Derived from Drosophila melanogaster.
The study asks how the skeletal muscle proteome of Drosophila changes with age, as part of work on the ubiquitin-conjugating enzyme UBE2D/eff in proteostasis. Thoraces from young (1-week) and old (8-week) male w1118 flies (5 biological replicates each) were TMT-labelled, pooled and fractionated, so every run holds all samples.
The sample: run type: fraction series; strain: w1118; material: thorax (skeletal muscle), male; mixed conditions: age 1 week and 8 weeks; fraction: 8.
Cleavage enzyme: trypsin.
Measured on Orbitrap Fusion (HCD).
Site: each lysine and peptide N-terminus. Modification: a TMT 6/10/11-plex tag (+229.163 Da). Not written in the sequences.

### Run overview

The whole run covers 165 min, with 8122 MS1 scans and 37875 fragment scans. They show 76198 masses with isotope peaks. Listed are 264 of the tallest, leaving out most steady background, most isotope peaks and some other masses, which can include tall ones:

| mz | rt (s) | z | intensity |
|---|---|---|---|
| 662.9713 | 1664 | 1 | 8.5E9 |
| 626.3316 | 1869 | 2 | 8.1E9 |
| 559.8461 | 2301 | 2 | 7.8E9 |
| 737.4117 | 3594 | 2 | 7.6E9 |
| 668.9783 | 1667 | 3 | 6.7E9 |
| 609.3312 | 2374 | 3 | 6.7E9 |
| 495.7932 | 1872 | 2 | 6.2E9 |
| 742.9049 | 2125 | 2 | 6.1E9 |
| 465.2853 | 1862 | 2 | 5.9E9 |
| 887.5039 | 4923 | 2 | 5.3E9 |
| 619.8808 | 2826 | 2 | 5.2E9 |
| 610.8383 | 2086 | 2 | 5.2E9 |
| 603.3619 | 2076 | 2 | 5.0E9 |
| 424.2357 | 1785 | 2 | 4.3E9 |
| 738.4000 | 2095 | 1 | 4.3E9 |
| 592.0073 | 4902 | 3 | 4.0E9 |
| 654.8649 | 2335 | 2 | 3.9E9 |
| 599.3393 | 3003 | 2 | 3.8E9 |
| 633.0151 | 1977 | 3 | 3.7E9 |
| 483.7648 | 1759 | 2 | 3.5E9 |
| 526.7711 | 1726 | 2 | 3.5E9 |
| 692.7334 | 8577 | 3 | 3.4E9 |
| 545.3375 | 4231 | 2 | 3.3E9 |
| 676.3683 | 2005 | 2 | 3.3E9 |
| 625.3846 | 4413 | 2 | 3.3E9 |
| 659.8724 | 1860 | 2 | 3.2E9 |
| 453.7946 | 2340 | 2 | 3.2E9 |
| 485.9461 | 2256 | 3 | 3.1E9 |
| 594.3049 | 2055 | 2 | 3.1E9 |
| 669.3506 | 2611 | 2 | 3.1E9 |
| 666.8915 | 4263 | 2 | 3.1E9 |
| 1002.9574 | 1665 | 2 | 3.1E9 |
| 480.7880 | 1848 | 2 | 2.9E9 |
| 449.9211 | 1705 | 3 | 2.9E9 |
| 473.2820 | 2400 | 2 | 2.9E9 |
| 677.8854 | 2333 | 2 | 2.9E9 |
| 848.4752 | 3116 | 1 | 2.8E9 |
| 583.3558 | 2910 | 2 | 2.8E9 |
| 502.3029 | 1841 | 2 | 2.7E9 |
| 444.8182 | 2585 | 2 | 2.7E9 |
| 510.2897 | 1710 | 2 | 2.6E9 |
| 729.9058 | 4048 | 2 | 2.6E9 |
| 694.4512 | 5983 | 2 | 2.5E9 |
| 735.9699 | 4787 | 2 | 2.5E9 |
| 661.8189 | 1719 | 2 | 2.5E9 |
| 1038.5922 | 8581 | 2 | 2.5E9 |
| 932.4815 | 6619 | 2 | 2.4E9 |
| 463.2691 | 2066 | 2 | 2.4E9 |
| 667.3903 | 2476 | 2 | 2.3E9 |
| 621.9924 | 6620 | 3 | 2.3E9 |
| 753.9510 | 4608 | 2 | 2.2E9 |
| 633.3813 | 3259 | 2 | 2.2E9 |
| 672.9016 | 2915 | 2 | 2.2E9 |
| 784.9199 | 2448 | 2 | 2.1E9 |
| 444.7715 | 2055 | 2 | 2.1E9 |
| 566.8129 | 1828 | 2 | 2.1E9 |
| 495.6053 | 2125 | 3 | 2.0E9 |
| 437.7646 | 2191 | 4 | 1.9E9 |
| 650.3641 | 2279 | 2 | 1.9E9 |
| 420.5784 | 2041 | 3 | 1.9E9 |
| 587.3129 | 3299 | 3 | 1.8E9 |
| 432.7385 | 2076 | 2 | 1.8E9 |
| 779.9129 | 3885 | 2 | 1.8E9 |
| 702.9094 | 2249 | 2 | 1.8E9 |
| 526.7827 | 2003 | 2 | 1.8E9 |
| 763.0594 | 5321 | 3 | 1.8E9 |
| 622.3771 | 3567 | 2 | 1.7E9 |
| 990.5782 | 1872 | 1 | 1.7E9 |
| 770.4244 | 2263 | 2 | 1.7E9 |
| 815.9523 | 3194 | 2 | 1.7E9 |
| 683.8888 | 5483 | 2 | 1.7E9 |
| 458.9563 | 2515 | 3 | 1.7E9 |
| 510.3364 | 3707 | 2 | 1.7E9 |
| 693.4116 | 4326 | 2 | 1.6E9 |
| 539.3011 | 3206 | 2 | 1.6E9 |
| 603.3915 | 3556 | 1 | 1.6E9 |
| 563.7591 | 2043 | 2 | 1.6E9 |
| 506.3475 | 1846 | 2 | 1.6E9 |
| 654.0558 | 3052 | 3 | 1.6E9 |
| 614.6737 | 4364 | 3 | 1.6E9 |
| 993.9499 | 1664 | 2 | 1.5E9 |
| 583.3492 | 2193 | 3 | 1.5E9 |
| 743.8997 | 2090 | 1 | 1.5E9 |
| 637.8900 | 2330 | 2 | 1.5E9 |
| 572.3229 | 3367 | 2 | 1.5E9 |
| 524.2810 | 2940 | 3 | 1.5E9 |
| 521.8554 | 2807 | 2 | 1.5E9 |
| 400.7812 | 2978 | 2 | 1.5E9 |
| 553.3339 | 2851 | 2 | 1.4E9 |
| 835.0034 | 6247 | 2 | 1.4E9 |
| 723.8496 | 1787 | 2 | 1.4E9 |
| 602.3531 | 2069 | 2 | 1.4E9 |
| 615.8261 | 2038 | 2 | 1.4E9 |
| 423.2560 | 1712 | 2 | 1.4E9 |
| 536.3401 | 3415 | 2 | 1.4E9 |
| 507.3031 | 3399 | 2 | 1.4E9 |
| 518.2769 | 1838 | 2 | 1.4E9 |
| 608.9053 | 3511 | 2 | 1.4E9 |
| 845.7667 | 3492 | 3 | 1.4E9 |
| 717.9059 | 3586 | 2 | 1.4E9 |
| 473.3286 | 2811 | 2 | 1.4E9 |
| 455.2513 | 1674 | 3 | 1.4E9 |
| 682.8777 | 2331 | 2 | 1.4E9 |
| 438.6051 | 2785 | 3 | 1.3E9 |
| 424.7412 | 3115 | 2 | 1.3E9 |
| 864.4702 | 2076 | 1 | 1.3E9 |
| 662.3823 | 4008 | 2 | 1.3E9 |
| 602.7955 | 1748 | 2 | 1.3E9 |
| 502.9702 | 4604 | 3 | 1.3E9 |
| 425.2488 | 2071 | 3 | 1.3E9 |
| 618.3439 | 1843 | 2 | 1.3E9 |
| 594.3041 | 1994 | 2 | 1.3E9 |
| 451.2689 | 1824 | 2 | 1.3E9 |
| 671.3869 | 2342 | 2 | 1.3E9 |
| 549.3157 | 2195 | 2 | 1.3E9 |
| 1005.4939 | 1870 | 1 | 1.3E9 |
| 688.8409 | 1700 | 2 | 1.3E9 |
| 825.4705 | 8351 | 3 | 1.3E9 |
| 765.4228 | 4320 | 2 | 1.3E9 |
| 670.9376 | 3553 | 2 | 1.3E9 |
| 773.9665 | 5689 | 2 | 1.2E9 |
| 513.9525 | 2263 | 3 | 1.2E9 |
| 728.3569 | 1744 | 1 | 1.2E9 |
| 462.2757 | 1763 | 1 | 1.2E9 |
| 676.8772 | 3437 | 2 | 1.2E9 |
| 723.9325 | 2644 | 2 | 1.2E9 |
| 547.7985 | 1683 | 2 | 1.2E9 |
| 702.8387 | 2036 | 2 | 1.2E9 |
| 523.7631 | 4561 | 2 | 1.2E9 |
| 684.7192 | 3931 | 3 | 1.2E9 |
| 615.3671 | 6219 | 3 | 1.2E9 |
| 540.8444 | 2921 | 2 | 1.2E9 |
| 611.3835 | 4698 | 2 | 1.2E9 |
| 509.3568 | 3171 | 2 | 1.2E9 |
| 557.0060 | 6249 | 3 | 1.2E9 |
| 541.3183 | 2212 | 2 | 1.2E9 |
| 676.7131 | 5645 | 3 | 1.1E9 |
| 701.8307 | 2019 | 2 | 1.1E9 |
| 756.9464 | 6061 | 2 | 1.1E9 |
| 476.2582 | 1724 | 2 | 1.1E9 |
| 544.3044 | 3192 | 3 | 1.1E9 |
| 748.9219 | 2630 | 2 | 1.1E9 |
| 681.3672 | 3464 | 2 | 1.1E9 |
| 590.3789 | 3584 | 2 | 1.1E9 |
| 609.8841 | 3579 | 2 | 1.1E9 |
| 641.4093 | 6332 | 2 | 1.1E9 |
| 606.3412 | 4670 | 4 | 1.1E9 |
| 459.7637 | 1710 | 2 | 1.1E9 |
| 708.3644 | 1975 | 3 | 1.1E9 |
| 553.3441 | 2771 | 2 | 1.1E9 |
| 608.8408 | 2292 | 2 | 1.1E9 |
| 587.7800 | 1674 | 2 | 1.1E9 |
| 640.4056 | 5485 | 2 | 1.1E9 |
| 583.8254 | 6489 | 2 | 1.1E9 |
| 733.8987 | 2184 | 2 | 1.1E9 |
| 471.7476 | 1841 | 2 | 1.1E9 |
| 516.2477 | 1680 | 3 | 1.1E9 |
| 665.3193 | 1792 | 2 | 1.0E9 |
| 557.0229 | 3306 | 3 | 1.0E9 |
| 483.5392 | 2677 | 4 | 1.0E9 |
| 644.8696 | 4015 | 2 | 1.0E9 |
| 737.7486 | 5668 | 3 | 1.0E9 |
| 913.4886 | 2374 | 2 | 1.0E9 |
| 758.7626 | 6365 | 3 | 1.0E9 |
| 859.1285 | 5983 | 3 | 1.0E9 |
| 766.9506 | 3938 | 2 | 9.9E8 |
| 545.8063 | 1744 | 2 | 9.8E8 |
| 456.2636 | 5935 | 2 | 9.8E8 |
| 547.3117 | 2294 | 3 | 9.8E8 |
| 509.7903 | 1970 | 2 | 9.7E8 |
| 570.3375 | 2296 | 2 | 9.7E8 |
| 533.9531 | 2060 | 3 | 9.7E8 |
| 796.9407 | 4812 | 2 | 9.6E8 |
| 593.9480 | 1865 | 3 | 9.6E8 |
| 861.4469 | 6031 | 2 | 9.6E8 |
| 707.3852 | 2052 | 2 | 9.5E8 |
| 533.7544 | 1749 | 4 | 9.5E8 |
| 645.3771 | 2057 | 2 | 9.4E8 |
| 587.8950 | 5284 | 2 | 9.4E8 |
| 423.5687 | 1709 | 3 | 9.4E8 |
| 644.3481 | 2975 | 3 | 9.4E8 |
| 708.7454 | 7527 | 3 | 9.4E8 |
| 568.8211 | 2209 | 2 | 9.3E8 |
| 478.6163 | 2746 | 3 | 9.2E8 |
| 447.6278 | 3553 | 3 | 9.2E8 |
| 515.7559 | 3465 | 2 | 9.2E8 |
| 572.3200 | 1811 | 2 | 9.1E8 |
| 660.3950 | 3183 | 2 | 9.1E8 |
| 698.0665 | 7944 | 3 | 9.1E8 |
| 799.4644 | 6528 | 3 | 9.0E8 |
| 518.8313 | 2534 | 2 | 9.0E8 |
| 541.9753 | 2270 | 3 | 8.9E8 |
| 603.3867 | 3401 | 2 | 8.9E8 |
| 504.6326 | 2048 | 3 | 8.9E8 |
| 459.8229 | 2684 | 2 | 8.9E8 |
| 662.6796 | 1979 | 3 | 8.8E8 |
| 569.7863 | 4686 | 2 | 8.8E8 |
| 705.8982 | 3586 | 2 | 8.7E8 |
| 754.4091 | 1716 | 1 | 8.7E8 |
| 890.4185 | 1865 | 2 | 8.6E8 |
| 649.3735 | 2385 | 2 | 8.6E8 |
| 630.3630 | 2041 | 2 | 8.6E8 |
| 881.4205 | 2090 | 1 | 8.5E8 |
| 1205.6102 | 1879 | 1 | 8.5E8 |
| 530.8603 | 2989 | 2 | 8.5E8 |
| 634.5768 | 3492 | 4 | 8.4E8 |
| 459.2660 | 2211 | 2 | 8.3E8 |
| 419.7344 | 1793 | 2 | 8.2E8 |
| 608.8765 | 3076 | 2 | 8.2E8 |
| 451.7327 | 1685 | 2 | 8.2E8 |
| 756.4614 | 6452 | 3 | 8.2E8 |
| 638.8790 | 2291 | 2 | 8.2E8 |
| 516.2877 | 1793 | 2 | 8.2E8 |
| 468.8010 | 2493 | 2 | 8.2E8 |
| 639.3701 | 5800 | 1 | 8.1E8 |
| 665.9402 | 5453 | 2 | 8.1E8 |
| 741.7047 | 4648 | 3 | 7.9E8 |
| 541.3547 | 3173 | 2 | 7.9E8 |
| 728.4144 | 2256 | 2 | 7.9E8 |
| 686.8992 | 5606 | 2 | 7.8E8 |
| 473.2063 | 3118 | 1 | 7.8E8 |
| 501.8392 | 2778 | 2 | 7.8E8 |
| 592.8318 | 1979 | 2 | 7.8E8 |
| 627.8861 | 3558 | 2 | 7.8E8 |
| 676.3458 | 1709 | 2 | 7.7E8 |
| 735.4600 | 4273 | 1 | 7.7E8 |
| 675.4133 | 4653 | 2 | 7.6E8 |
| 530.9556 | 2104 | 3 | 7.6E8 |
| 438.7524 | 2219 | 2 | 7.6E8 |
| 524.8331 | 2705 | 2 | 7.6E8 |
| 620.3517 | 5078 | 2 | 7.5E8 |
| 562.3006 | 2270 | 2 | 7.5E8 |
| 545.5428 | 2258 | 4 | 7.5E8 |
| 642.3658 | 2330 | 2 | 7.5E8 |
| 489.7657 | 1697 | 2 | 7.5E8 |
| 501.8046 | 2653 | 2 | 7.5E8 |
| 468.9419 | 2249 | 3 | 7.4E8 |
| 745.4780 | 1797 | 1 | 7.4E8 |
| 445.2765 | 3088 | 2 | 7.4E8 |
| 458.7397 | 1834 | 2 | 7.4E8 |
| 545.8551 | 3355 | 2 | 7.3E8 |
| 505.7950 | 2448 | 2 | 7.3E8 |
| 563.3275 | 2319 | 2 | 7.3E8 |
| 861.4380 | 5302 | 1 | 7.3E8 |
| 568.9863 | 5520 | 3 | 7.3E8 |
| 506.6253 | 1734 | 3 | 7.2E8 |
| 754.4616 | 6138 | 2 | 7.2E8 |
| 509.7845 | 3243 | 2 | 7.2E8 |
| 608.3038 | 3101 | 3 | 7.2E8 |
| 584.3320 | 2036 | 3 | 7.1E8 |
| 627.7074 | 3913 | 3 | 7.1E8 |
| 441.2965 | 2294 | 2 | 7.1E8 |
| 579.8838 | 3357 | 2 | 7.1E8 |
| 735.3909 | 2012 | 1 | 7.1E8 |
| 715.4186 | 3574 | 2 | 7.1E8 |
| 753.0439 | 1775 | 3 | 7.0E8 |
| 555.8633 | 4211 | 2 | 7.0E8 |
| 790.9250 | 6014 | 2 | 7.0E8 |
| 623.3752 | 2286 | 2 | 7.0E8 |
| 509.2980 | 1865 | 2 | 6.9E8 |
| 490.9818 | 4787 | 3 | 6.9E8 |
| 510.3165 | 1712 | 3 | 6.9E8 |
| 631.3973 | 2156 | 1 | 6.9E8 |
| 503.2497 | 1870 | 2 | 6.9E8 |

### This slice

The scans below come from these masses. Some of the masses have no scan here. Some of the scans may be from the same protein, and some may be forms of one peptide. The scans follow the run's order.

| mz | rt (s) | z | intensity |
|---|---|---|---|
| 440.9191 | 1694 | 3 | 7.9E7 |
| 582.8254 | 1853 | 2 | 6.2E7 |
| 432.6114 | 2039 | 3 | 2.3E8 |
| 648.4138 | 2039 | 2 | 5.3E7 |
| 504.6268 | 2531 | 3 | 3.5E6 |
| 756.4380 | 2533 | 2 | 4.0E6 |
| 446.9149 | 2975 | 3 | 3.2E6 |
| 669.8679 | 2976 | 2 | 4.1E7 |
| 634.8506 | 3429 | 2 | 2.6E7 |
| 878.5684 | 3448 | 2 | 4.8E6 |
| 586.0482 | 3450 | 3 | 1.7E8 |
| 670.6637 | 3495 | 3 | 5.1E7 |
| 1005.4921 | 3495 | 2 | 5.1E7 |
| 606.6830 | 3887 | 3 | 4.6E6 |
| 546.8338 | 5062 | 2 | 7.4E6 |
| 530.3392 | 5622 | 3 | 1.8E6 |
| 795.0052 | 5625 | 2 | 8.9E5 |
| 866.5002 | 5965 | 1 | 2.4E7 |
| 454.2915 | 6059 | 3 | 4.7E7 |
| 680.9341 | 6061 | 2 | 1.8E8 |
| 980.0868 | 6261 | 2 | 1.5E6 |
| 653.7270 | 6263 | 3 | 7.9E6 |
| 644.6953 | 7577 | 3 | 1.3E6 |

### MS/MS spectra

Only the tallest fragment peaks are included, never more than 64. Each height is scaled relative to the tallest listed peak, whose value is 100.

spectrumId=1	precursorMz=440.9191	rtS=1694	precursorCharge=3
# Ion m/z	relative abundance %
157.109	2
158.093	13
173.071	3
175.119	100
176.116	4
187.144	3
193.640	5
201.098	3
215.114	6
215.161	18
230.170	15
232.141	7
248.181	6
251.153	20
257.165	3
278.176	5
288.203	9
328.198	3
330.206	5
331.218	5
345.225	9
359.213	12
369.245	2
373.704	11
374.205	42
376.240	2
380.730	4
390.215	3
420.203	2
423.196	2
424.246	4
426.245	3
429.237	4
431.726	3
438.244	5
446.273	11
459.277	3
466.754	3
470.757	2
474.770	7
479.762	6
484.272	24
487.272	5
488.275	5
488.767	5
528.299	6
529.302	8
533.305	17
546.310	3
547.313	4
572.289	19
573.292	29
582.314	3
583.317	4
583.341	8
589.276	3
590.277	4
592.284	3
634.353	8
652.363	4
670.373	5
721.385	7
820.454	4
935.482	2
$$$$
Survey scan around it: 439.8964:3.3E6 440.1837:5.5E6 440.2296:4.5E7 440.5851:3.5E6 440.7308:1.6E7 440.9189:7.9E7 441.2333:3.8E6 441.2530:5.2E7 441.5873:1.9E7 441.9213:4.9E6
Fragment annotation:
mz,ion
175.119,y1 +R
232.141,y2 +G
345.225,y3 +I
446.273,y4 +T
533.305,y5 +S
634.353,y6 +T
721.385,y7 +S
820.454,y8 +V
935.482,y9 +D
193.640,b1²⁺ +R
251.153,b2²⁺ +D
438.244,b6²⁺
488.767,b7²⁺ +T
157.109,y1-H2O
158.093,y1-NH3
215.114,y2-NH3
328.198,y3-NH3
484.272,b2-NH3
583.341,b3-NH3
670.373,b4-NH3
479.762,b7-H2O²⁺
230.170,tag ion
Possible identities:
1. RDVSTSTIGR (high, 99%)

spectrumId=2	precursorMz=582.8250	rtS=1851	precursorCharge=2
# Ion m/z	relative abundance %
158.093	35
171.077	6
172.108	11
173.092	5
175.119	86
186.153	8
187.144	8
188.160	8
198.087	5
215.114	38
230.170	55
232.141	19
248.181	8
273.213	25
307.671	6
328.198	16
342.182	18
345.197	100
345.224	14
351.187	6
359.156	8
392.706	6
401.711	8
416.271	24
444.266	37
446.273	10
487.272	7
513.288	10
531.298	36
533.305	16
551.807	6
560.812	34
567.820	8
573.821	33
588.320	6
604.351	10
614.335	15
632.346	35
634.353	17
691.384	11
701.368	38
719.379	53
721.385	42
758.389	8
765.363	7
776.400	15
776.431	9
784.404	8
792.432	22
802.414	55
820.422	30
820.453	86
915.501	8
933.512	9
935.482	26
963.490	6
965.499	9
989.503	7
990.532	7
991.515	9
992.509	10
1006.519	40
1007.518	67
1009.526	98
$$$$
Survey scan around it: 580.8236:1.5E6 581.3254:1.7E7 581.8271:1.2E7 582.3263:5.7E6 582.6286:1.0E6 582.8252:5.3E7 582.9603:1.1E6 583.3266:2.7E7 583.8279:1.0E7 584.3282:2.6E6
Against scan 1, the neutral mass is about 156.10 Da lighter. Recurring here: that scan's y1, y2, y3, y4, y5, y6, y7 and y8.
Fragment annotation:
mz,ion
175.119,y1 +R
232.141,y2 +G
345.224,y3 +I
446.273,y4 +T
533.305,y5 +S
634.353,y6 +T
721.385,y7 +S
820.453,y8 +V
345.197,b1 +D
444.266,b2 +V
531.298,b3 +S
632.346,b4 +T
719.379,b5 +S
820.422,b6 +T
933.512,b7 +I
990.532,b8 +G
158.093,y1-NH3
215.114,y2-NH3
328.198,y3-NH3
513.288,b3-H2O
614.335,b4-H2O
701.368,b5-H2O
802.414,b6-H2O
915.501,b7-H2O
416.271,a2
604.351,a4
691.384,a5
792.432,a6
573.821,prec-H2O²⁺
230.170,tag ion
Possible identities:
1. DVSTSTIGR (high, 99%)

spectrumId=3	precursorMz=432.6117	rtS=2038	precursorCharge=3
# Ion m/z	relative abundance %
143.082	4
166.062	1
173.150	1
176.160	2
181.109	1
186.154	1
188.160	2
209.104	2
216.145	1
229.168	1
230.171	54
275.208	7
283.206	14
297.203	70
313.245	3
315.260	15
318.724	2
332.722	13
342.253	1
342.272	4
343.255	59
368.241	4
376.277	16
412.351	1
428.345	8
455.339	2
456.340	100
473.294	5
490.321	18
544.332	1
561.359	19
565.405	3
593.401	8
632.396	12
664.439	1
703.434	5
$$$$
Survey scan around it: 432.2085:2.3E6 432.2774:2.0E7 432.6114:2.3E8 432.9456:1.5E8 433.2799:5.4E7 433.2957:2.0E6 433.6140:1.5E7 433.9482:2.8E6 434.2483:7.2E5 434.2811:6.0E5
Fragment annotation:
mz,ion
376.277,y1 +K
490.321,y2 +N
561.359,y3 +A
632.396,y4 +A
703.434,y5 +A
343.255,b1 +I
456.340,b2 +I
593.401,b3 +H
297.203,b3²⁺
664.439,b4 +A
332.722,b4²⁺
368.241,b5²⁺ +A
473.294,y2-NH3
544.332,y3-NH3
315.260,a1
428.345,a2
565.405,a3
143.082,internal-AA
181.109,internal-HA-CO
209.104,internal-HA
230.171,tag ion
Possible identities:
1. IIHAAANK (high, 99%)

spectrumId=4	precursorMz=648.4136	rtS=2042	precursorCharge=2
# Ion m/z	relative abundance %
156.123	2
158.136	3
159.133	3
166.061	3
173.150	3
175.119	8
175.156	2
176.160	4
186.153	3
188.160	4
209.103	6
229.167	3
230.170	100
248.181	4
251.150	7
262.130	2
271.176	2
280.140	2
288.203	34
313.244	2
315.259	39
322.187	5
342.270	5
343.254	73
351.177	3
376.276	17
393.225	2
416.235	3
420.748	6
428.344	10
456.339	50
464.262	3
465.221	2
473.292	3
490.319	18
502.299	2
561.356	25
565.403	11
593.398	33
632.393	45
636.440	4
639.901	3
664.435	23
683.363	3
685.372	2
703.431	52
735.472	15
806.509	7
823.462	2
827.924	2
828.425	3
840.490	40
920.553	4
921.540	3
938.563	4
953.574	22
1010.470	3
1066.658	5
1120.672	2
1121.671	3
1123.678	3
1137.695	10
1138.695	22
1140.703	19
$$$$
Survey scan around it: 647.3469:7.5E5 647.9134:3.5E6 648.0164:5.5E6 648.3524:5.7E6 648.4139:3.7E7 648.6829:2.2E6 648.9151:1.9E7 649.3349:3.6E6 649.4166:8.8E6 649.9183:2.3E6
Same neutral mass as scan 3, at another charge and at about the same time. Recurring here: scan 3's b2, b3, b4, y1, y2, y3, y4 and y5.
Fragment annotation:
mz,ion
376.276,y1 +K
490.319,y2 +N
561.356,y3 +A
632.393,y4 +A
703.431,y5 +A
840.490,y6 +H
420.748,y6²⁺
953.574,y7 +I
343.254,b1 +I
456.339,b2 +I
593.398,b3 +H
664.435,b4 +A
735.472,b5 +A
806.509,b6 +A
920.553,b7 +N
473.292,y2-NH3
823.462,y6-NH3
315.259,a1
428.344,a2
565.403,a3
636.440,a4
639.901,prec-NH3²⁺
209.103,internal-HA
251.150,internal-IH
280.140,internal-HAA
322.187,internal-IHA
351.177,internal-HAAA
393.225,internal-IHAA
230.170,tag ion
Possible identities:
1. IIHAAANK (high, 99%)

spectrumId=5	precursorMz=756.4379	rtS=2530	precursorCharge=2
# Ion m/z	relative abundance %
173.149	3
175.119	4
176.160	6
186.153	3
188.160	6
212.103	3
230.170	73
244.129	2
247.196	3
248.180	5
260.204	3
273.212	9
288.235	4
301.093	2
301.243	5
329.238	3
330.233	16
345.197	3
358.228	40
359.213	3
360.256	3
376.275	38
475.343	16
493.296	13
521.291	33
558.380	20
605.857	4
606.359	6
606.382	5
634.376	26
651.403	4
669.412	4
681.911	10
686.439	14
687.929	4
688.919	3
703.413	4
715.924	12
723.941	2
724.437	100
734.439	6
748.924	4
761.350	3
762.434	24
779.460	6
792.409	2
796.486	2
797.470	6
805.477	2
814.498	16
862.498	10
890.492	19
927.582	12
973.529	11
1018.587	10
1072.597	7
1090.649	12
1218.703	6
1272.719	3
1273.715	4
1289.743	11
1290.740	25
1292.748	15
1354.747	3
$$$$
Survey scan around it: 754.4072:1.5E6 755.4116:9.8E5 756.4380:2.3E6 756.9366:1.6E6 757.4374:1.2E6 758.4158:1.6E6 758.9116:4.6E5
Fragment annotation:
mz,ion
376.275,y1 +K
475.343,y2 +V
358.228,b1 +Q
521.291,b2 +Y
634.376,b3 +L
762.434,b4 +Q
890.492,b5 +Q
558.380,y3-CH4SO
686.439,y4-CH4SO
814.498,y5-CH4SO
927.582,y6-CH4SO
1090.649,y7-CH4SO
973.529,b6-CH4SO
1072.597,b7-CH4SO
330.233,a1
493.296,a2
606.382,a3
734.439,a4
862.498,a5
724.437,prec-CH4SO²⁺
230.170,tag ion
Possible identities:
1. QYLQQM[Oxidation]VK (high, 99%)

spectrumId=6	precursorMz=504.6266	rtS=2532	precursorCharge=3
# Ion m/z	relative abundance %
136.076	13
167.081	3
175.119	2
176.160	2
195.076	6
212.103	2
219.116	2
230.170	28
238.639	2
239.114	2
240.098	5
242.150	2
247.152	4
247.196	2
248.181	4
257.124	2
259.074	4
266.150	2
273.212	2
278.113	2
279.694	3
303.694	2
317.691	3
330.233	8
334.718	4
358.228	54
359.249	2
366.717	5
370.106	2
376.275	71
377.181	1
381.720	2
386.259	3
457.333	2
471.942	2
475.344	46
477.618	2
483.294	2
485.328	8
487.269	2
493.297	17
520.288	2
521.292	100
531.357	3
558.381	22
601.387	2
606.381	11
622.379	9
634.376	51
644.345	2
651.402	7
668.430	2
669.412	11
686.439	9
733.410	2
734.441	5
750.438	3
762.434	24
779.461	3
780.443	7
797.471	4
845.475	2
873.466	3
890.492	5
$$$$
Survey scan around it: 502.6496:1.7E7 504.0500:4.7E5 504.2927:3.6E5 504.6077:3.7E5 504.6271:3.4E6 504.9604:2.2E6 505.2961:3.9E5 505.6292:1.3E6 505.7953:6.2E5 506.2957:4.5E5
The same neutral mass as scan 5, at another charge and at about the same time. Shared peaks include that scan's b1, b2, b3, b4, b5, y1 and y2.
Fragment annotation:
mz,ion
376.275,y1 +K
475.344,y2 +V
622.379,y3 +M[Oxidation]
750.438,y4 +Q
358.228,b1 +Q
521.292,b2 +Y
634.376,b3 +L
762.434,b4 +Q
890.492,b5 +Q
359.249,y1-NH3
457.333,y2-H2O
558.381,y3-CH4SO
686.439,y4-CH4SO
733.410,y4-NH3
873.466,b5-NH3
330.233,a1
493.297,a2
606.381,a3
734.441,a4
483.294,prec-CH4SO³⁺
242.150,internal-LQ
257.124,internal-QQ
136.076,imm Y
230.170,tag ion
Possible identities:
1. QYLQQM[Oxidation]VK (high, 99%)

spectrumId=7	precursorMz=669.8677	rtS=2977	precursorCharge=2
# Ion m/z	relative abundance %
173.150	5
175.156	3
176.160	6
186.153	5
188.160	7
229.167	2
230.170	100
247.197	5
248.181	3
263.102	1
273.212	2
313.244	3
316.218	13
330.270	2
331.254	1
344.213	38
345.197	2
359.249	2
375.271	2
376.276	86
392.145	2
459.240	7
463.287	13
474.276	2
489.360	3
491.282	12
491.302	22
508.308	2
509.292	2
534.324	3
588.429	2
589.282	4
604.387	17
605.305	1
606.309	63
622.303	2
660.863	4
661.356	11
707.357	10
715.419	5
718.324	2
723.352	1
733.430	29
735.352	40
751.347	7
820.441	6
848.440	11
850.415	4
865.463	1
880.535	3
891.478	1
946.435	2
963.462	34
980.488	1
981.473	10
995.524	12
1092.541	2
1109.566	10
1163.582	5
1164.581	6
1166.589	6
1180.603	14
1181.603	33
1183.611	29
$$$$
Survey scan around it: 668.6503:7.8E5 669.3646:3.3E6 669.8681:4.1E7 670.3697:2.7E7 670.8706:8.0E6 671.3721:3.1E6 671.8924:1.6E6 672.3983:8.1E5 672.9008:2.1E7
Fragment annotation:
mz,ion
376.276,y1 +K
491.302,y2 +D
604.387,y3 +I
733.430,y4 +E
995.524,y6 +FD
344.213,b1 +N
491.282,b2 +F
606.309,b3 +D
735.352,b4 +E
848.440,b5 +I
963.462,b6 +D
359.249,y1-NH3
474.276,y2-NH3
715.419,y4-H2O
589.282,b3-NH3
718.324,b4-NH3
946.435,b6-NH3
316.218,a1
463.287,a2
707.357,a4
820.441,a5
660.863,prec-H2O²⁺
661.356,prec-NH3²⁺
263.102,internal-FD
392.145,internal-FDE
230.170,tag ion
Possible identities:
1. NFDEIDK (high, 99%)

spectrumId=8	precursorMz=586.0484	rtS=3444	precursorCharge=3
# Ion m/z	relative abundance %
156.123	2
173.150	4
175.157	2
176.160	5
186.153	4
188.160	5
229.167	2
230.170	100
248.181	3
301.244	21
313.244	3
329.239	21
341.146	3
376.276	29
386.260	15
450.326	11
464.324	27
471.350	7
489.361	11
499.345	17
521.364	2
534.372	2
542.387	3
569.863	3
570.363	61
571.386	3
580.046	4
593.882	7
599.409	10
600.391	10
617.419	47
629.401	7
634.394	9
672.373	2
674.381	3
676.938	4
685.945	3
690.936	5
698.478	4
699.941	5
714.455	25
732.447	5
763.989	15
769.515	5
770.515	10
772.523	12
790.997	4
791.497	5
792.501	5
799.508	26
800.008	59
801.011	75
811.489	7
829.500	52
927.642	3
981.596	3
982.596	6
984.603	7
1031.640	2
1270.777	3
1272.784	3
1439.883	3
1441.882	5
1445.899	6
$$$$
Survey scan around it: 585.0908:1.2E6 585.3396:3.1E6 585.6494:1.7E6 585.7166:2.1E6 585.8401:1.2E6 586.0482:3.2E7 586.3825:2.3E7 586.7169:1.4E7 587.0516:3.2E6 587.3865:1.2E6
Fragment annotation:
mz,ion
376.276,y1 +K
489.361,y2 +L
617.419,y3 +Q
732.447,y4 +D
829.500,y5 +P
593.882,y6²⁺ +K
629.401,y7²⁺ +A
685.945,y8²⁺ +L
714.455,y9²⁺ +G
329.239,b1 +V
386.260,b2 +G
499.345,b3 +L
927.642,b5 +AK
464.324,b5²⁺
570.363,b7²⁺ +PD
634.394,b8²⁺ +Q
690.936,b9²⁺ +L
599.409,y3-H2O
600.391,y3-NH3
811.489,y5-H2O
676.938,y8-H2O²⁺
301.244,a1
471.350,a3
580.046,prec-H2O³⁺
341.146,internal-PDQ
542.387,internal-LAK
230.170,tag ion
Possible identities:
1. VGLAKPDQLK (high, 99%)

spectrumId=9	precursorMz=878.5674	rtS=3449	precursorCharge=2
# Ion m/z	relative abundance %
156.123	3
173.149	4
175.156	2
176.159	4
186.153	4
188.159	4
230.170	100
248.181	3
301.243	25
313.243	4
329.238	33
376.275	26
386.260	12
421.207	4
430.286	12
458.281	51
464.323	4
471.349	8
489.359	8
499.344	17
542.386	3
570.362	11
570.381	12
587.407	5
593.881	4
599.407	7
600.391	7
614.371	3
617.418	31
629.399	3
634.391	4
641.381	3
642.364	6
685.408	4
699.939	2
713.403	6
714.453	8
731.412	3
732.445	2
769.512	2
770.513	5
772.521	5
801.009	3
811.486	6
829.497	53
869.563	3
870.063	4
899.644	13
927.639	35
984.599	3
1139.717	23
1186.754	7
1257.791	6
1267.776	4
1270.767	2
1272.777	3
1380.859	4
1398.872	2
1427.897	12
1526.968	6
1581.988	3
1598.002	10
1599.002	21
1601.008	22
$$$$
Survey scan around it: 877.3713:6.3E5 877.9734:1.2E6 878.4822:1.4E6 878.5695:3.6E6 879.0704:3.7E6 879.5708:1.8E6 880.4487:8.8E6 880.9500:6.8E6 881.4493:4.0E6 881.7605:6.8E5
The same neutral mass as scan 8, in a different charge state and at about the same time. Shared peaks include that scan's y1, y2, y3, y4, y5, y6²⁺, y7²⁺ and y9²⁺.
Fragment annotation:
mz,ion
376.275,y1 +K
489.359,y2 +L
617.418,y3 +Q
732.445,y4 +D
829.497,y5 +P
1186.754,y6 +K
593.881,y6²⁺
1257.791,y7 +A
629.399,y7²⁺
1427.897,y9 +GL
714.453,y9²⁺
329.238,b1 +V
386.260,b2 +G
499.344,b3 +L
570.381,b4 +A
927.639,b5 +K
464.323,b5²⁺
1139.717,b7 +PD
570.362,b7²⁺
1267.776,b8 +Q
634.391,b8²⁺
1380.859,b9 +L
599.407,y3-H2O
600.391,y3-NH3
811.486,y5-H2O
301.243,a1
471.349,a3
542.386,a4
899.644,a5
869.563,prec-H2O²⁺
641.381,internal-AKPD
230.170,tag ion
870.063,prec-H2O²⁺+i
Possible identities:
1. VGLAKPDQLK (high, 99%)

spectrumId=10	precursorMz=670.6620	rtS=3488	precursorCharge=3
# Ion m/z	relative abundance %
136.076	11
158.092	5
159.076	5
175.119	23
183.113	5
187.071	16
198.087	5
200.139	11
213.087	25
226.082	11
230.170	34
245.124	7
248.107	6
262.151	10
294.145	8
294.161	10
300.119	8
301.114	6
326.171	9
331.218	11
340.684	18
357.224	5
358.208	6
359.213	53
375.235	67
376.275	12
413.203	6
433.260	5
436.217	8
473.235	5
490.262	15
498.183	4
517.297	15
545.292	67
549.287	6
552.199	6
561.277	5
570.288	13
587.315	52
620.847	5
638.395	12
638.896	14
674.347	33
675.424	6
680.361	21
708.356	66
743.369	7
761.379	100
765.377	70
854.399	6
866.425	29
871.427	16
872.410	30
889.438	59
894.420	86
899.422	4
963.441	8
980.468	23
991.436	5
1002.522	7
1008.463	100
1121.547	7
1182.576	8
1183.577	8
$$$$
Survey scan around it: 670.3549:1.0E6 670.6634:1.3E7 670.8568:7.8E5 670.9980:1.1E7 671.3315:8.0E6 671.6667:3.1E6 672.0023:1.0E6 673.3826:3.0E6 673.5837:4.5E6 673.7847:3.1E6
Fragment annotation:
mz,ion
175.119,y1 +R
262.151,y2 +S
375.235,y3 +L
490.262,y4 +D
587.315,y5 +P
294.161,y5²⁺
674.347,y6 +S
761.379,y7 +S
889.438,y8 +Q
1002.522,y9 +I
359.213,b1 +E
545.292,b2 +W
708.356,b3 +Y
765.377,b4 +G
894.420,b5 +E
1008.463,b6 +N
1121.547,b7 +I
158.092,y1-NH3
245.124,y2-NH3
357.224,y3-H2O
358.208,y3-NH3
473.235,y4-NH3
570.288,y5-NH3
743.369,y7-H2O
871.427,y8-H2O
872.410,y8-NH3
436.217,y8-H2O²⁺
991.436,b6-NH3
331.218,a1
517.297,a2
680.361,a3
866.425,a5
980.468,a6
159.076,internal-GE-CO
187.071,internal-GE
213.087,internal-PD
300.119,internal-SPD
301.114,internal-GEN
326.171,internal-PDL
413.203,internal-SPDL
136.076,imm Y
230.170,tag ion
Possible identities:
1. EWYGENIQSSPDLSR (high, 99%)

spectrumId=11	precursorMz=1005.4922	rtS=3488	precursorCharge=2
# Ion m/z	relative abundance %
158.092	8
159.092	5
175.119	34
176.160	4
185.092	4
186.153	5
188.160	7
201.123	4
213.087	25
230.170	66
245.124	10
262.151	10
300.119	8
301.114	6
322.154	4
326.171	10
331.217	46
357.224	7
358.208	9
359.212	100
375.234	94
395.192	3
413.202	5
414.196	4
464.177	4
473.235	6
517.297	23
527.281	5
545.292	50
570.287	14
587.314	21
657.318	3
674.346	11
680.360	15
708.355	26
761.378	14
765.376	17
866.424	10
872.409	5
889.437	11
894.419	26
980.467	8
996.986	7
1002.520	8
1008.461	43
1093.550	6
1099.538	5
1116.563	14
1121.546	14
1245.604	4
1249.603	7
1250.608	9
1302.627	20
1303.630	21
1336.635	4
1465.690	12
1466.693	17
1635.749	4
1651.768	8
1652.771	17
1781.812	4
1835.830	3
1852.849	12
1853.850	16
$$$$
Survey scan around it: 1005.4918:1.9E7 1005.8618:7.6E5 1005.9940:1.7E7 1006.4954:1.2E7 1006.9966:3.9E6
Same neutral mass as scan 10, at another charge and at about the same time. The peaks in common include scan 10's y1, y2, y3, y5, y6, y7, y8 and y9.
Fragment annotation:
mz,ion
175.119,y1 +R
262.151,y2 +S
375.234,y3 +L
587.314,y5 +PD
674.346,y6 +S
761.378,y7 +S
889.437,y8 +Q
1002.520,y9 +I
1116.563,y10 +N
1245.604,y11 +E
1302.627,y12 +G
1465.690,y13 +Y
1651.768,y14 +W
359.212,b1 +E
545.292,b2 +W
708.355,b3 +Y
765.376,b4 +G
894.419,b5 +E
1008.461,b6 +N
1121.546,b7 +I
1249.603,b8 +Q
1336.635,b9 +S
1635.749,b12 +SPD
158.092,y1-NH3
245.124,y2-NH3
357.224,y3-H2O
358.208,y3-NH3
473.235,y4-NH3
570.287,y5-NH3
657.318,y6-NH3
872.409,y8-NH3
1099.538,y10-NH3
527.281,b2-H2O
331.217,a1
517.297,a2
680.360,a3
866.424,a5
980.467,a6
1093.550,a7
996.986,prec-NH3²⁺
185.092,internal-SP
201.123,internal-LS
213.087,internal-PD
300.119,internal-SPD
301.114,internal-GEN
326.171,internal-PDL
413.202,internal-SPDL
414.196,internal-GENI
464.177,internal-YGEN
159.092,imm W
230.170,tag ion
1250.608,b8+i
1303.630,y12+i
1466.693,y13+i
Possible identities:
1. EWYGENIQSSPDLSR (high, 99%)

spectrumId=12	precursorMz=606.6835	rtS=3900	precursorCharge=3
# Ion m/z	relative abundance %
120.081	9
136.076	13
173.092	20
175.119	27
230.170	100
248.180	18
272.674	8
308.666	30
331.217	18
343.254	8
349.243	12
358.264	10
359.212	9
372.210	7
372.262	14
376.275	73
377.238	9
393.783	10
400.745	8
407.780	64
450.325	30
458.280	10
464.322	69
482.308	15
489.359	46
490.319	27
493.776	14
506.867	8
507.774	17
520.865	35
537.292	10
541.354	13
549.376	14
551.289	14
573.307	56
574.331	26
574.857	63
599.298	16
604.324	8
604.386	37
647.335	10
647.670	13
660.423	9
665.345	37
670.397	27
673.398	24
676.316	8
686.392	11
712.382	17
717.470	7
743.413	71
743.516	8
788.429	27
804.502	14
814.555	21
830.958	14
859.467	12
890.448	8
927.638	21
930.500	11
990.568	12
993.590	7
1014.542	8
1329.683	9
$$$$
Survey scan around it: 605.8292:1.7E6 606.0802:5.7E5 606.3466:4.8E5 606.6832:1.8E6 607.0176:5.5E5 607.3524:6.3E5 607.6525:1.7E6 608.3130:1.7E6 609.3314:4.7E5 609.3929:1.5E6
Fragment annotation:
mz,ion
376.275,y1 +K
489.359,y2 +L
604.386,y3 +D
717.470,y4 +L
804.502,y5 +S
990.568,y7 +GE
308.666,b3²⁺ +DRD
1014.542,b7
507.774,b7²⁺
551.289,b8²⁺ +S
1329.683,b10 +LD
665.345,b10²⁺
358.264,y1-H2O
599.298,b3-NH3
712.382,b4-NH3
230.170,tag ion
Possible identities:
1. DRDIVGESLDLK (high, 99%)

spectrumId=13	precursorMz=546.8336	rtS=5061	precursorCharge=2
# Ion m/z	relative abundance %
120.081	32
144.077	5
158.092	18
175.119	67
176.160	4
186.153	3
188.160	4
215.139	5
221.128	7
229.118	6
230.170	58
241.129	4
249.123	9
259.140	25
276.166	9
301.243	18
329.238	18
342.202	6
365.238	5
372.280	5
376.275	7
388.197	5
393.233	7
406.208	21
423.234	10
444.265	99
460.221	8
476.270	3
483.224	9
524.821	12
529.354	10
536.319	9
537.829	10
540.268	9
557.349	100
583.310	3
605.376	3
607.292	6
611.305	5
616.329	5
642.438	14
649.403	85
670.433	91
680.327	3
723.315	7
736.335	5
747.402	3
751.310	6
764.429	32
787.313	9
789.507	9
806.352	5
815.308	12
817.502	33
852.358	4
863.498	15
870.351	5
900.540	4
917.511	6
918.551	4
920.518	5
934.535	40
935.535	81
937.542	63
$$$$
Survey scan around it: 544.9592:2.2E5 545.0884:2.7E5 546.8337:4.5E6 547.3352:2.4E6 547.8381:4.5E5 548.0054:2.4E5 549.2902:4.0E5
Fragment annotation:
mz,ion
175.119,y1 +R
276.166,y2 +T
423.234,y3 +F
536.319,y4 +I
649.403,y5 +L
764.429,y6 +D
329.238,b1 +V
444.265,b2 +D
557.349,b3 +L
670.433,b4 +I
817.502,b5 +F
918.551,b6 +T
158.092,y1-NH3
259.140,y2-NH3
406.208,y3-NH3
747.402,y6-NH3
900.540,b6-H2O
301.243,a1
529.354,a3
642.438,a4
789.507,a5
537.829,prec-H2O²⁺
221.128,internal-FT-CO
229.118,internal-DL
249.123,internal-FT
342.202,internal-DLI
120.081,imm F
230.170,tag ion
Possible identities:
1. VDLIFTR (high, 99%)

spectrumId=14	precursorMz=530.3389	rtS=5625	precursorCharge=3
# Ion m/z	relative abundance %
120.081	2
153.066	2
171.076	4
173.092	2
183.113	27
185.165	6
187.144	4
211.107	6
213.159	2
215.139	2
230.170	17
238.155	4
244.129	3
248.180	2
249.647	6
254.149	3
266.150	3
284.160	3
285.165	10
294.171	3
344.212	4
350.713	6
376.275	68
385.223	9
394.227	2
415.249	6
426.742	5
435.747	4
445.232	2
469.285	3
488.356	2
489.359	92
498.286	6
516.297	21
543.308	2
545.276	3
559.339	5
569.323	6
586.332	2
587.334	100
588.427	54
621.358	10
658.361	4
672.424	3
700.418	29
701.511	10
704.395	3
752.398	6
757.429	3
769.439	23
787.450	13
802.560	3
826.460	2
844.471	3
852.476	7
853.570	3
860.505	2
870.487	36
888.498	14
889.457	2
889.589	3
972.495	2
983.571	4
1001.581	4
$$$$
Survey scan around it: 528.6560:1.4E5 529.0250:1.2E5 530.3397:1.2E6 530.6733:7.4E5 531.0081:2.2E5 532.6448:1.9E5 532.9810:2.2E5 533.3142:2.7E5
Fragment annotation:
mz,ion
376.275,y1 +K
489.359,y2 +L
588.427,y3 +V
701.511,y4 +L
802.560,y5 +T
889.589,y6 +S
344.212,b1 +N
415.249,b2 +A
516.297,b3 +T
587.334,b4 +A
700.418,b5 +I
787.450,b6 +S
888.498,b7 +T
1001.581,b8 +L
498.286,b3-H2O
569.323,b4-H2O
769.439,b6-H2O
870.487,b7-H2O
983.571,b8-H2O
559.339,a4
672.424,a5
860.505,a7
173.092,internal-AT
185.165,internal-LV-CO
187.144,internal-TL-CO
213.159,internal-LV
215.139,internal-TL
244.129,internal-ATA
230.170,tag ion
Possible identities:
1. NATAISTLVLK (high, 99%)

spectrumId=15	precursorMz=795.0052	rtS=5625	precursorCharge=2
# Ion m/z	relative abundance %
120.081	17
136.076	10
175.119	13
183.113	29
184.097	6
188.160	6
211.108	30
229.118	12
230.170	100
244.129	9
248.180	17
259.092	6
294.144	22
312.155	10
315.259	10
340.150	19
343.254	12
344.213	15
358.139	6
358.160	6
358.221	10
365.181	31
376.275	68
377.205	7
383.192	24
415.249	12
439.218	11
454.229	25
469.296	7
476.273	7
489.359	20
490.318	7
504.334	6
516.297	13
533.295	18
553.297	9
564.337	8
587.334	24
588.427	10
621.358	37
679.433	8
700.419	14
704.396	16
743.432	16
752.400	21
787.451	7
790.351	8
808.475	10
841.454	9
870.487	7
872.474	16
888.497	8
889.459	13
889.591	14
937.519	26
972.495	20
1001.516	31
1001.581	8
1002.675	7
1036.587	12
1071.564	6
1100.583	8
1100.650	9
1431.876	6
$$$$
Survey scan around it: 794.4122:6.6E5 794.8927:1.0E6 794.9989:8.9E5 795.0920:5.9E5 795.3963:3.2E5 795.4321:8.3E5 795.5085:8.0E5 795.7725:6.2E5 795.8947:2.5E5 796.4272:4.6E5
The same neutral mass as scan 14, in a different charge state and at about the same time. Recurring here: that scan's b5, b6, b7, b8, y1, y2, y3 and y6.
Fragment annotation:
mz,ion
376.275,y1 +K
489.359,y2 +L
588.427,y3 +V
889.591,y6 +STL
1002.675,y7 +I
344.213,b1 +N
415.249,b2 +A
516.297,b3 +T
587.334,b4 +A
700.419,b5 +I
787.451,b6 +S
888.497,b7 +T
1001.581,b8 +L
1100.650,b9 +V
870.487,b7-H2O
244.129,internal-ATA
230.170,tag ion
Possible identities:
1. NATAISTLVLK (high, 99%)

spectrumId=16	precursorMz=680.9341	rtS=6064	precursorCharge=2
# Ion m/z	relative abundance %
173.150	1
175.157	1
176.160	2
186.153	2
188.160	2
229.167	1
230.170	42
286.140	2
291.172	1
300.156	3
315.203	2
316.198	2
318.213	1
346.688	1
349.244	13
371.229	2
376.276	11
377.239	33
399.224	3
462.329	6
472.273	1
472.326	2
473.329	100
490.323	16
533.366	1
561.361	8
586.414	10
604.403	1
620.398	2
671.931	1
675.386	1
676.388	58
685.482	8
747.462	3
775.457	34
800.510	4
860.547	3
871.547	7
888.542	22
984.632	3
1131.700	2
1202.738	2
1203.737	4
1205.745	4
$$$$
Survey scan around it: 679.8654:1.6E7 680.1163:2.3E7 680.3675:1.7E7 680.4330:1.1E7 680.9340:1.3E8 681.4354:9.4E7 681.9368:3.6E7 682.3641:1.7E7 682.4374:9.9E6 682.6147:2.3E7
Fragment annotation:
mz,ion
376.276,y1 +K
473.329,y2 +P
586.414,y3 +I
685.482,y4 +V
800.510,y5 +D
871.547,y6 +A
984.632,y7 +I
377.239,b1 +F
490.323,b2 +I
561.361,b3 +A
676.388,b4 +D
775.457,b5 +V
888.542,b6 +I
349.244,a1
462.329,a2
533.366,a3
747.462,a5
860.547,a6
671.931,prec-H2O²⁺
286.140,internal-ADV
300.156,internal-IAD
399.224,internal-IADV
230.170,tag ion
Possible identities:
1. FIADVIPK (high, 99%)

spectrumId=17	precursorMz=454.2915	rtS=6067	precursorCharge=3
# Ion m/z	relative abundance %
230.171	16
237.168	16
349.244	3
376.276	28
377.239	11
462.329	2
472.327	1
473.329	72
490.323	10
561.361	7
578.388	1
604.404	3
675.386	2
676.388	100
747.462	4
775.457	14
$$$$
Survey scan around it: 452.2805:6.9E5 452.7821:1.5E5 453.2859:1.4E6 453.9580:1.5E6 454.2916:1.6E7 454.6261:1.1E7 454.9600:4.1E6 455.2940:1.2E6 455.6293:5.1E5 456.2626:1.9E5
The same neutral mass as scan 16, at another charge and at about the same time. The peaks in common include that scan's b1, b2, b3, b4, b5, y1 and y2.
Fragment annotation:
mz,ion
376.276,y1 +K
473.329,y2 +P
237.168,y2²⁺
377.239,b1 +F
490.323,b2 +I
561.361,b3 +A
676.388,b4 +D
775.457,b5 +V
349.244,a1
462.329,a2
747.462,a5
230.171,tag ion
Possible identities:
1. FIADVIPK (high, 99%)

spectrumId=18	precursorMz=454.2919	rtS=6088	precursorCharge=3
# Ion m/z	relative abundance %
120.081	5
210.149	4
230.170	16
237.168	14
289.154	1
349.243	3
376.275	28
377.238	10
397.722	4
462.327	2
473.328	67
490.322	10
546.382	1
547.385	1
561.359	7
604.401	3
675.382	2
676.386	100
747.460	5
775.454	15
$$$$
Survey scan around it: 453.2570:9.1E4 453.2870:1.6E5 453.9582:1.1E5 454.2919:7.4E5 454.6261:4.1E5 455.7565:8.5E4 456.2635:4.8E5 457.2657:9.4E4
Same neutral mass as scan 16, at another charge and at about the same time. The peaks in common include that scan's b1, b2, b3, b4, b5, y1 and y2.
Fragment annotation:
mz,ion
376.275,y1 +K
473.328,y2 +P
237.168,y2²⁺
377.238,b1 +F
490.322,b2 +I
561.359,b3 +A
676.386,b4 +D
775.454,b5 +V
349.243,a1
462.327,a2
747.460,a5
120.081,imm F
230.170,tag ion
Possible identities:
1. FIADVIPK (high, 99%)

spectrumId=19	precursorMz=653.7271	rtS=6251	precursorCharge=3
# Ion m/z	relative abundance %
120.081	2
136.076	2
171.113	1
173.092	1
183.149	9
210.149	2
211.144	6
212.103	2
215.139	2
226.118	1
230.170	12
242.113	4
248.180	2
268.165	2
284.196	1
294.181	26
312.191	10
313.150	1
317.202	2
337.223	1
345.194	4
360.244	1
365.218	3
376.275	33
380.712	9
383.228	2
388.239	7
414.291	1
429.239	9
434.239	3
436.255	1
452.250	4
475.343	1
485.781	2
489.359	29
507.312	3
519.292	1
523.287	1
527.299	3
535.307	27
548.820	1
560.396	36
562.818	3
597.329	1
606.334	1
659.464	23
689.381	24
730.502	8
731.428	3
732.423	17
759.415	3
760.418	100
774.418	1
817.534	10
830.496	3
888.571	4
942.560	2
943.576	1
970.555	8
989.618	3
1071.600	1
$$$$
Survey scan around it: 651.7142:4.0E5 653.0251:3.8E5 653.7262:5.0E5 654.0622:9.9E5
Fragment annotation:
mz,ion
376.275,y1 +K
489.359,y2 +L
560.396,y3 +A
659.464,y4 +V
730.502,y5 +A
817.534,y6 +S
888.571,y7 +A
989.618,y8 +T
317.202,b1 +S
388.239,b2 +A
535.307,b3 +F
689.381,b5 +PG
760.418,b6 +A
970.555,b8 +PL
1071.600,b9 +T
360.244,a2
507.312,a3
732.423,a6
942.560,a8
171.113,internal-AV
173.092,internal-TA
183.149,internal-PL-CO
211.144,internal-PL
215.139,internal-LT
226.118,internal-PGA
284.196,internal-VAL
294.181,internal-PLT-H2O
312.191,internal-PLT
383.228,internal-APLT
436.255,internal-PGAPL
120.081,imm F
230.170,tag ion
Possible identities:
1. SAFPGAPLTASAVALK (high, 99%)

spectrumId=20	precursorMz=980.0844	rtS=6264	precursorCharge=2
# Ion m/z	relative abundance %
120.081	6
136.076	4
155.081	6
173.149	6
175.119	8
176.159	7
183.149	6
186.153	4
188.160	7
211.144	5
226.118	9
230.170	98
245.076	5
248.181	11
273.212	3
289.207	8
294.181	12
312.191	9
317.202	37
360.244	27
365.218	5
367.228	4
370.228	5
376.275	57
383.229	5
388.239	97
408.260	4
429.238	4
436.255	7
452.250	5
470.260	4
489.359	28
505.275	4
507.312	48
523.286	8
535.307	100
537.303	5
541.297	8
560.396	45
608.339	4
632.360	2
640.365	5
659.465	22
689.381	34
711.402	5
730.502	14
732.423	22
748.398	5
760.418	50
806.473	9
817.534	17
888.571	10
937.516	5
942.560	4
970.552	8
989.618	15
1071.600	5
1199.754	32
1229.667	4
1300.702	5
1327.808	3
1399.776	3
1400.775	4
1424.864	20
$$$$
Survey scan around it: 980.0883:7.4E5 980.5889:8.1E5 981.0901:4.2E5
Same neutral mass as scan 19, at another charge and at about the same time. Recurring here: scan 19's y1, y2, y3, y4, y5, y6, y7 and y8.
Fragment annotation:
mz,ion
376.275,y1 +K
489.359,y2 +L
560.396,y3 +A
659.465,y4 +V
730.502,y5 +A
817.534,y6 +S
888.571,y7 +A
989.618,y8 +T
1199.754,y10 +PL
1327.808,y12 +GA
1424.864,y13 +P
317.202,b1 +S
388.239,b2 +A
535.307,b3 +F
632.360,b4 +P
689.381,b5 +G
760.418,b6 +A
970.552,b8 +PL
1071.600,b9 +T
1229.667,b11 +AS
1300.702,b12 +A
1399.776,b13 +V
370.228,b2-H2O
289.207,a1
360.244,a2
507.312,a3
732.423,a6
942.560,a8
155.081,internal-PG
183.149,internal-PL-CO
211.144,internal-PL
226.118,internal-PGA
294.181,internal-PLT-H2O
312.191,internal-PLT
383.229,internal-APLT
436.255,internal-PGAPL
470.260,internal-PLTAS
537.303,internal-PGAPLT
541.297,internal-PLTASA
120.081,imm F
230.170,tag ion
1400.775,b13+i
Possible identities:
1. SAFPGAPLTASAVALK (high, 99%)

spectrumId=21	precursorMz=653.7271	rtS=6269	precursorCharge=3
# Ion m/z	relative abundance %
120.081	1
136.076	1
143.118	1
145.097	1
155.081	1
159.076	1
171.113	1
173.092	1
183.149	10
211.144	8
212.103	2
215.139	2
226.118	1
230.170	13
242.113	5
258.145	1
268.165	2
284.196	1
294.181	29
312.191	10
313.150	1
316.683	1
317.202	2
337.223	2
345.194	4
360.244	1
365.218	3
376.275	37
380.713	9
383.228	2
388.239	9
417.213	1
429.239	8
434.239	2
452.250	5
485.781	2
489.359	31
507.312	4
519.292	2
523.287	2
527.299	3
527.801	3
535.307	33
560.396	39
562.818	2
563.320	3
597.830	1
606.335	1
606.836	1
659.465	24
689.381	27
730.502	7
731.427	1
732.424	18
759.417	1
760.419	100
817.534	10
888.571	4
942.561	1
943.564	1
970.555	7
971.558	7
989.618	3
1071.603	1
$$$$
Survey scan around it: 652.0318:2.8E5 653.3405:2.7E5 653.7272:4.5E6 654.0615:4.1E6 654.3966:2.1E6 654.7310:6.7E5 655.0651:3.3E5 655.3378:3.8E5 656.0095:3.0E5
The same precursor as scan 19 and at about the same time. Shared peaks include that scan's y1, y2, y3, y4, y5, y6, y7 and y8.
Fragment annotation:
mz,ion
376.275,y1 +K
489.359,y2 +L
560.396,y3 +A
659.465,y4 +V
730.502,y5 +A
817.534,y6 +S
888.571,y7 +A
989.618,y8 +T
317.202,b1 +S
388.239,b2 +A
535.307,b3 +F
689.381,b5 +PG
760.419,b6 +A
970.555,b8 +PL
1071.603,b9 +T
360.244,a2
507.312,a3
732.424,a6
942.561,a8
143.118,internal-AV-CO
145.097,internal-TA-CO
155.081,internal-PG
159.076,internal-AS
171.113,internal-AV
173.092,internal-TA
183.149,internal-PL-CO
211.144,internal-PL
215.139,internal-LT
226.118,internal-PGA
258.145,internal-SAV
284.196,internal-VAL
294.181,internal-PLT-H2O
312.191,internal-PLT
383.228,internal-APLT
120.081,imm F
230.170,tag ion
943.564,a8+i
971.558,b8+i
Possible identities:
1. SAFPGAPLTASAVALK (high, 99%)

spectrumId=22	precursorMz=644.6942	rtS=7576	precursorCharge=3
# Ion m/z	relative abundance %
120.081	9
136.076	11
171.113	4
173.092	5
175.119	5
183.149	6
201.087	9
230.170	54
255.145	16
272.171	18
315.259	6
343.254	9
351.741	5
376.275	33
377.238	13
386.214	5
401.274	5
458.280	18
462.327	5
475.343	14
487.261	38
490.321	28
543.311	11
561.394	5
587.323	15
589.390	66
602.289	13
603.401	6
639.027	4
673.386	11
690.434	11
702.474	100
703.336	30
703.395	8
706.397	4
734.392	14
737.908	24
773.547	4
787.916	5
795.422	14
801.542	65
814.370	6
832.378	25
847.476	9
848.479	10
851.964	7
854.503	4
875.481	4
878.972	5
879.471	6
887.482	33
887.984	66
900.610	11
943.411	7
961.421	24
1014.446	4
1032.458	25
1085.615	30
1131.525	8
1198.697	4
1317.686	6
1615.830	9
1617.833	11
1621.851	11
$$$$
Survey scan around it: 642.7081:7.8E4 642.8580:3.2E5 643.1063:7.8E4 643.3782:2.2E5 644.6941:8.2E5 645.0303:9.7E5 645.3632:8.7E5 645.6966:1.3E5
Fragment annotation:
mz,ion
175.119,y1 +R
272.171,y2 +P
386.214,y3 +N
487.261,y4 +T
602.289,y5 +D
703.336,y6 +T
832.378,y7 +E
961.421,y8 +E
1032.458,y9 +A
1131.525,y10 +V
377.238,b1 +F
490.321,b2 +I
589.390,b3 +V
702.474,b4 +L
801.542,b5 +V
900.610,b6 +V
255.145,y2-NH3
814.370,y7-H2O
943.411,y8-H2O
1014.446,y9-H2O
462.327,a2
561.394,a3
773.547,a5
171.113,internal-VA
173.092,internal-AE-CO
201.087,internal-AE
120.081,imm F
230.170,tag ion
Possible identities:
1. FIVLVVAEETDTNPR (high, 99%)

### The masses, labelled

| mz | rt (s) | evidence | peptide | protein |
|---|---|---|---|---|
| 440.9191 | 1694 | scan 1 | RDVSTSTIGR | FI18012p1 (E1JGK3) |
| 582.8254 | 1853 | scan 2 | DVSTSTIGR | FI18012p1 (E1JGK3) |
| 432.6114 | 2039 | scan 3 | IIHAAANK | Aldh-III |
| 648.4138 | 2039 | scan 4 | IIHAAANK | Aldh-III |
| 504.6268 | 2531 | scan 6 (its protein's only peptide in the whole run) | QYLQQM[Oxidation]VK | Nap1 (rests on one peptide) |
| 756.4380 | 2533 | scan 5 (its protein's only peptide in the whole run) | QYLQQM[Oxidation]VK | Nap1 (rests on one peptide) |
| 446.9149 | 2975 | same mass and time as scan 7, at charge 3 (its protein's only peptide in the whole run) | NFDEIDK | Orcokinin (rests on one peptide) |
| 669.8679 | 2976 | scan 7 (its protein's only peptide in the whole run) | NFDEIDK | Orcokinin (rests on one peptide) |
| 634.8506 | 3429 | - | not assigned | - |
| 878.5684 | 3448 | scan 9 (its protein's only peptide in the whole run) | VGLAKPDQLK | eIF1 (rests on one peptide) |
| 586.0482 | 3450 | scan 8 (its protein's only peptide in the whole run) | VGLAKPDQLK | eIF1 (rests on one peptide) |
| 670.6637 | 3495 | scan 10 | EWYGENIQSSPDLSR | Aldh-III |
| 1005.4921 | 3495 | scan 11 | EWYGENIQSSPDLSR | Aldh-III |
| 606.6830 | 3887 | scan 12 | DRDIVGESLDLK | Cad87A |
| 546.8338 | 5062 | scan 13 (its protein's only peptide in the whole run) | VDLIFTR | pHCl-1 (rests on one peptide) |
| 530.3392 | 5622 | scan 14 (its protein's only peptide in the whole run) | NATAISTLVLK | Hip14 (rests on one peptide) |
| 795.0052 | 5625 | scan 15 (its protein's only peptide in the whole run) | NATAISTLVLK | Hip14 (rests on one peptide) |
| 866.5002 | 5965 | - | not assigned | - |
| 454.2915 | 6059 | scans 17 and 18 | FIADVIPK | Aldh-III |
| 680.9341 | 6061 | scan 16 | FIADVIPK | Aldh-III |
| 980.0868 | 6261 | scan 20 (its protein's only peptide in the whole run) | SAFPGAPLTASAVALK | shep (rests on one peptide) |
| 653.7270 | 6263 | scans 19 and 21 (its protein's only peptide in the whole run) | SAFPGAPLTASAVALK | shep (rests on one peptide) |
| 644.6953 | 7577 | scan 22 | FIVLVVAEETDTNPR | Cad87A |

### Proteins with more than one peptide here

- Scans 1 and 2: 2 peptides of FI18012p1 (Dmel\CG4984, E1JGK3). These scans cover residues 3-12 of its 447 residues.
- Scans 3, 4, 10, 11, 16, 17 and 18: 3 peptides of Aldehyde dehydrogenase type III, isoform Q (Aldh-III, A0A0C4DHC8). These scans cover residues 215-222, 261-268 and 336-350 of its 564 residues.
- Scans 12 and 22: 2 peptides of Cadherin-87A (Cad87A, Q9VGG5). These scans cover residues 159-170 and 437-451 of its 1975 residues.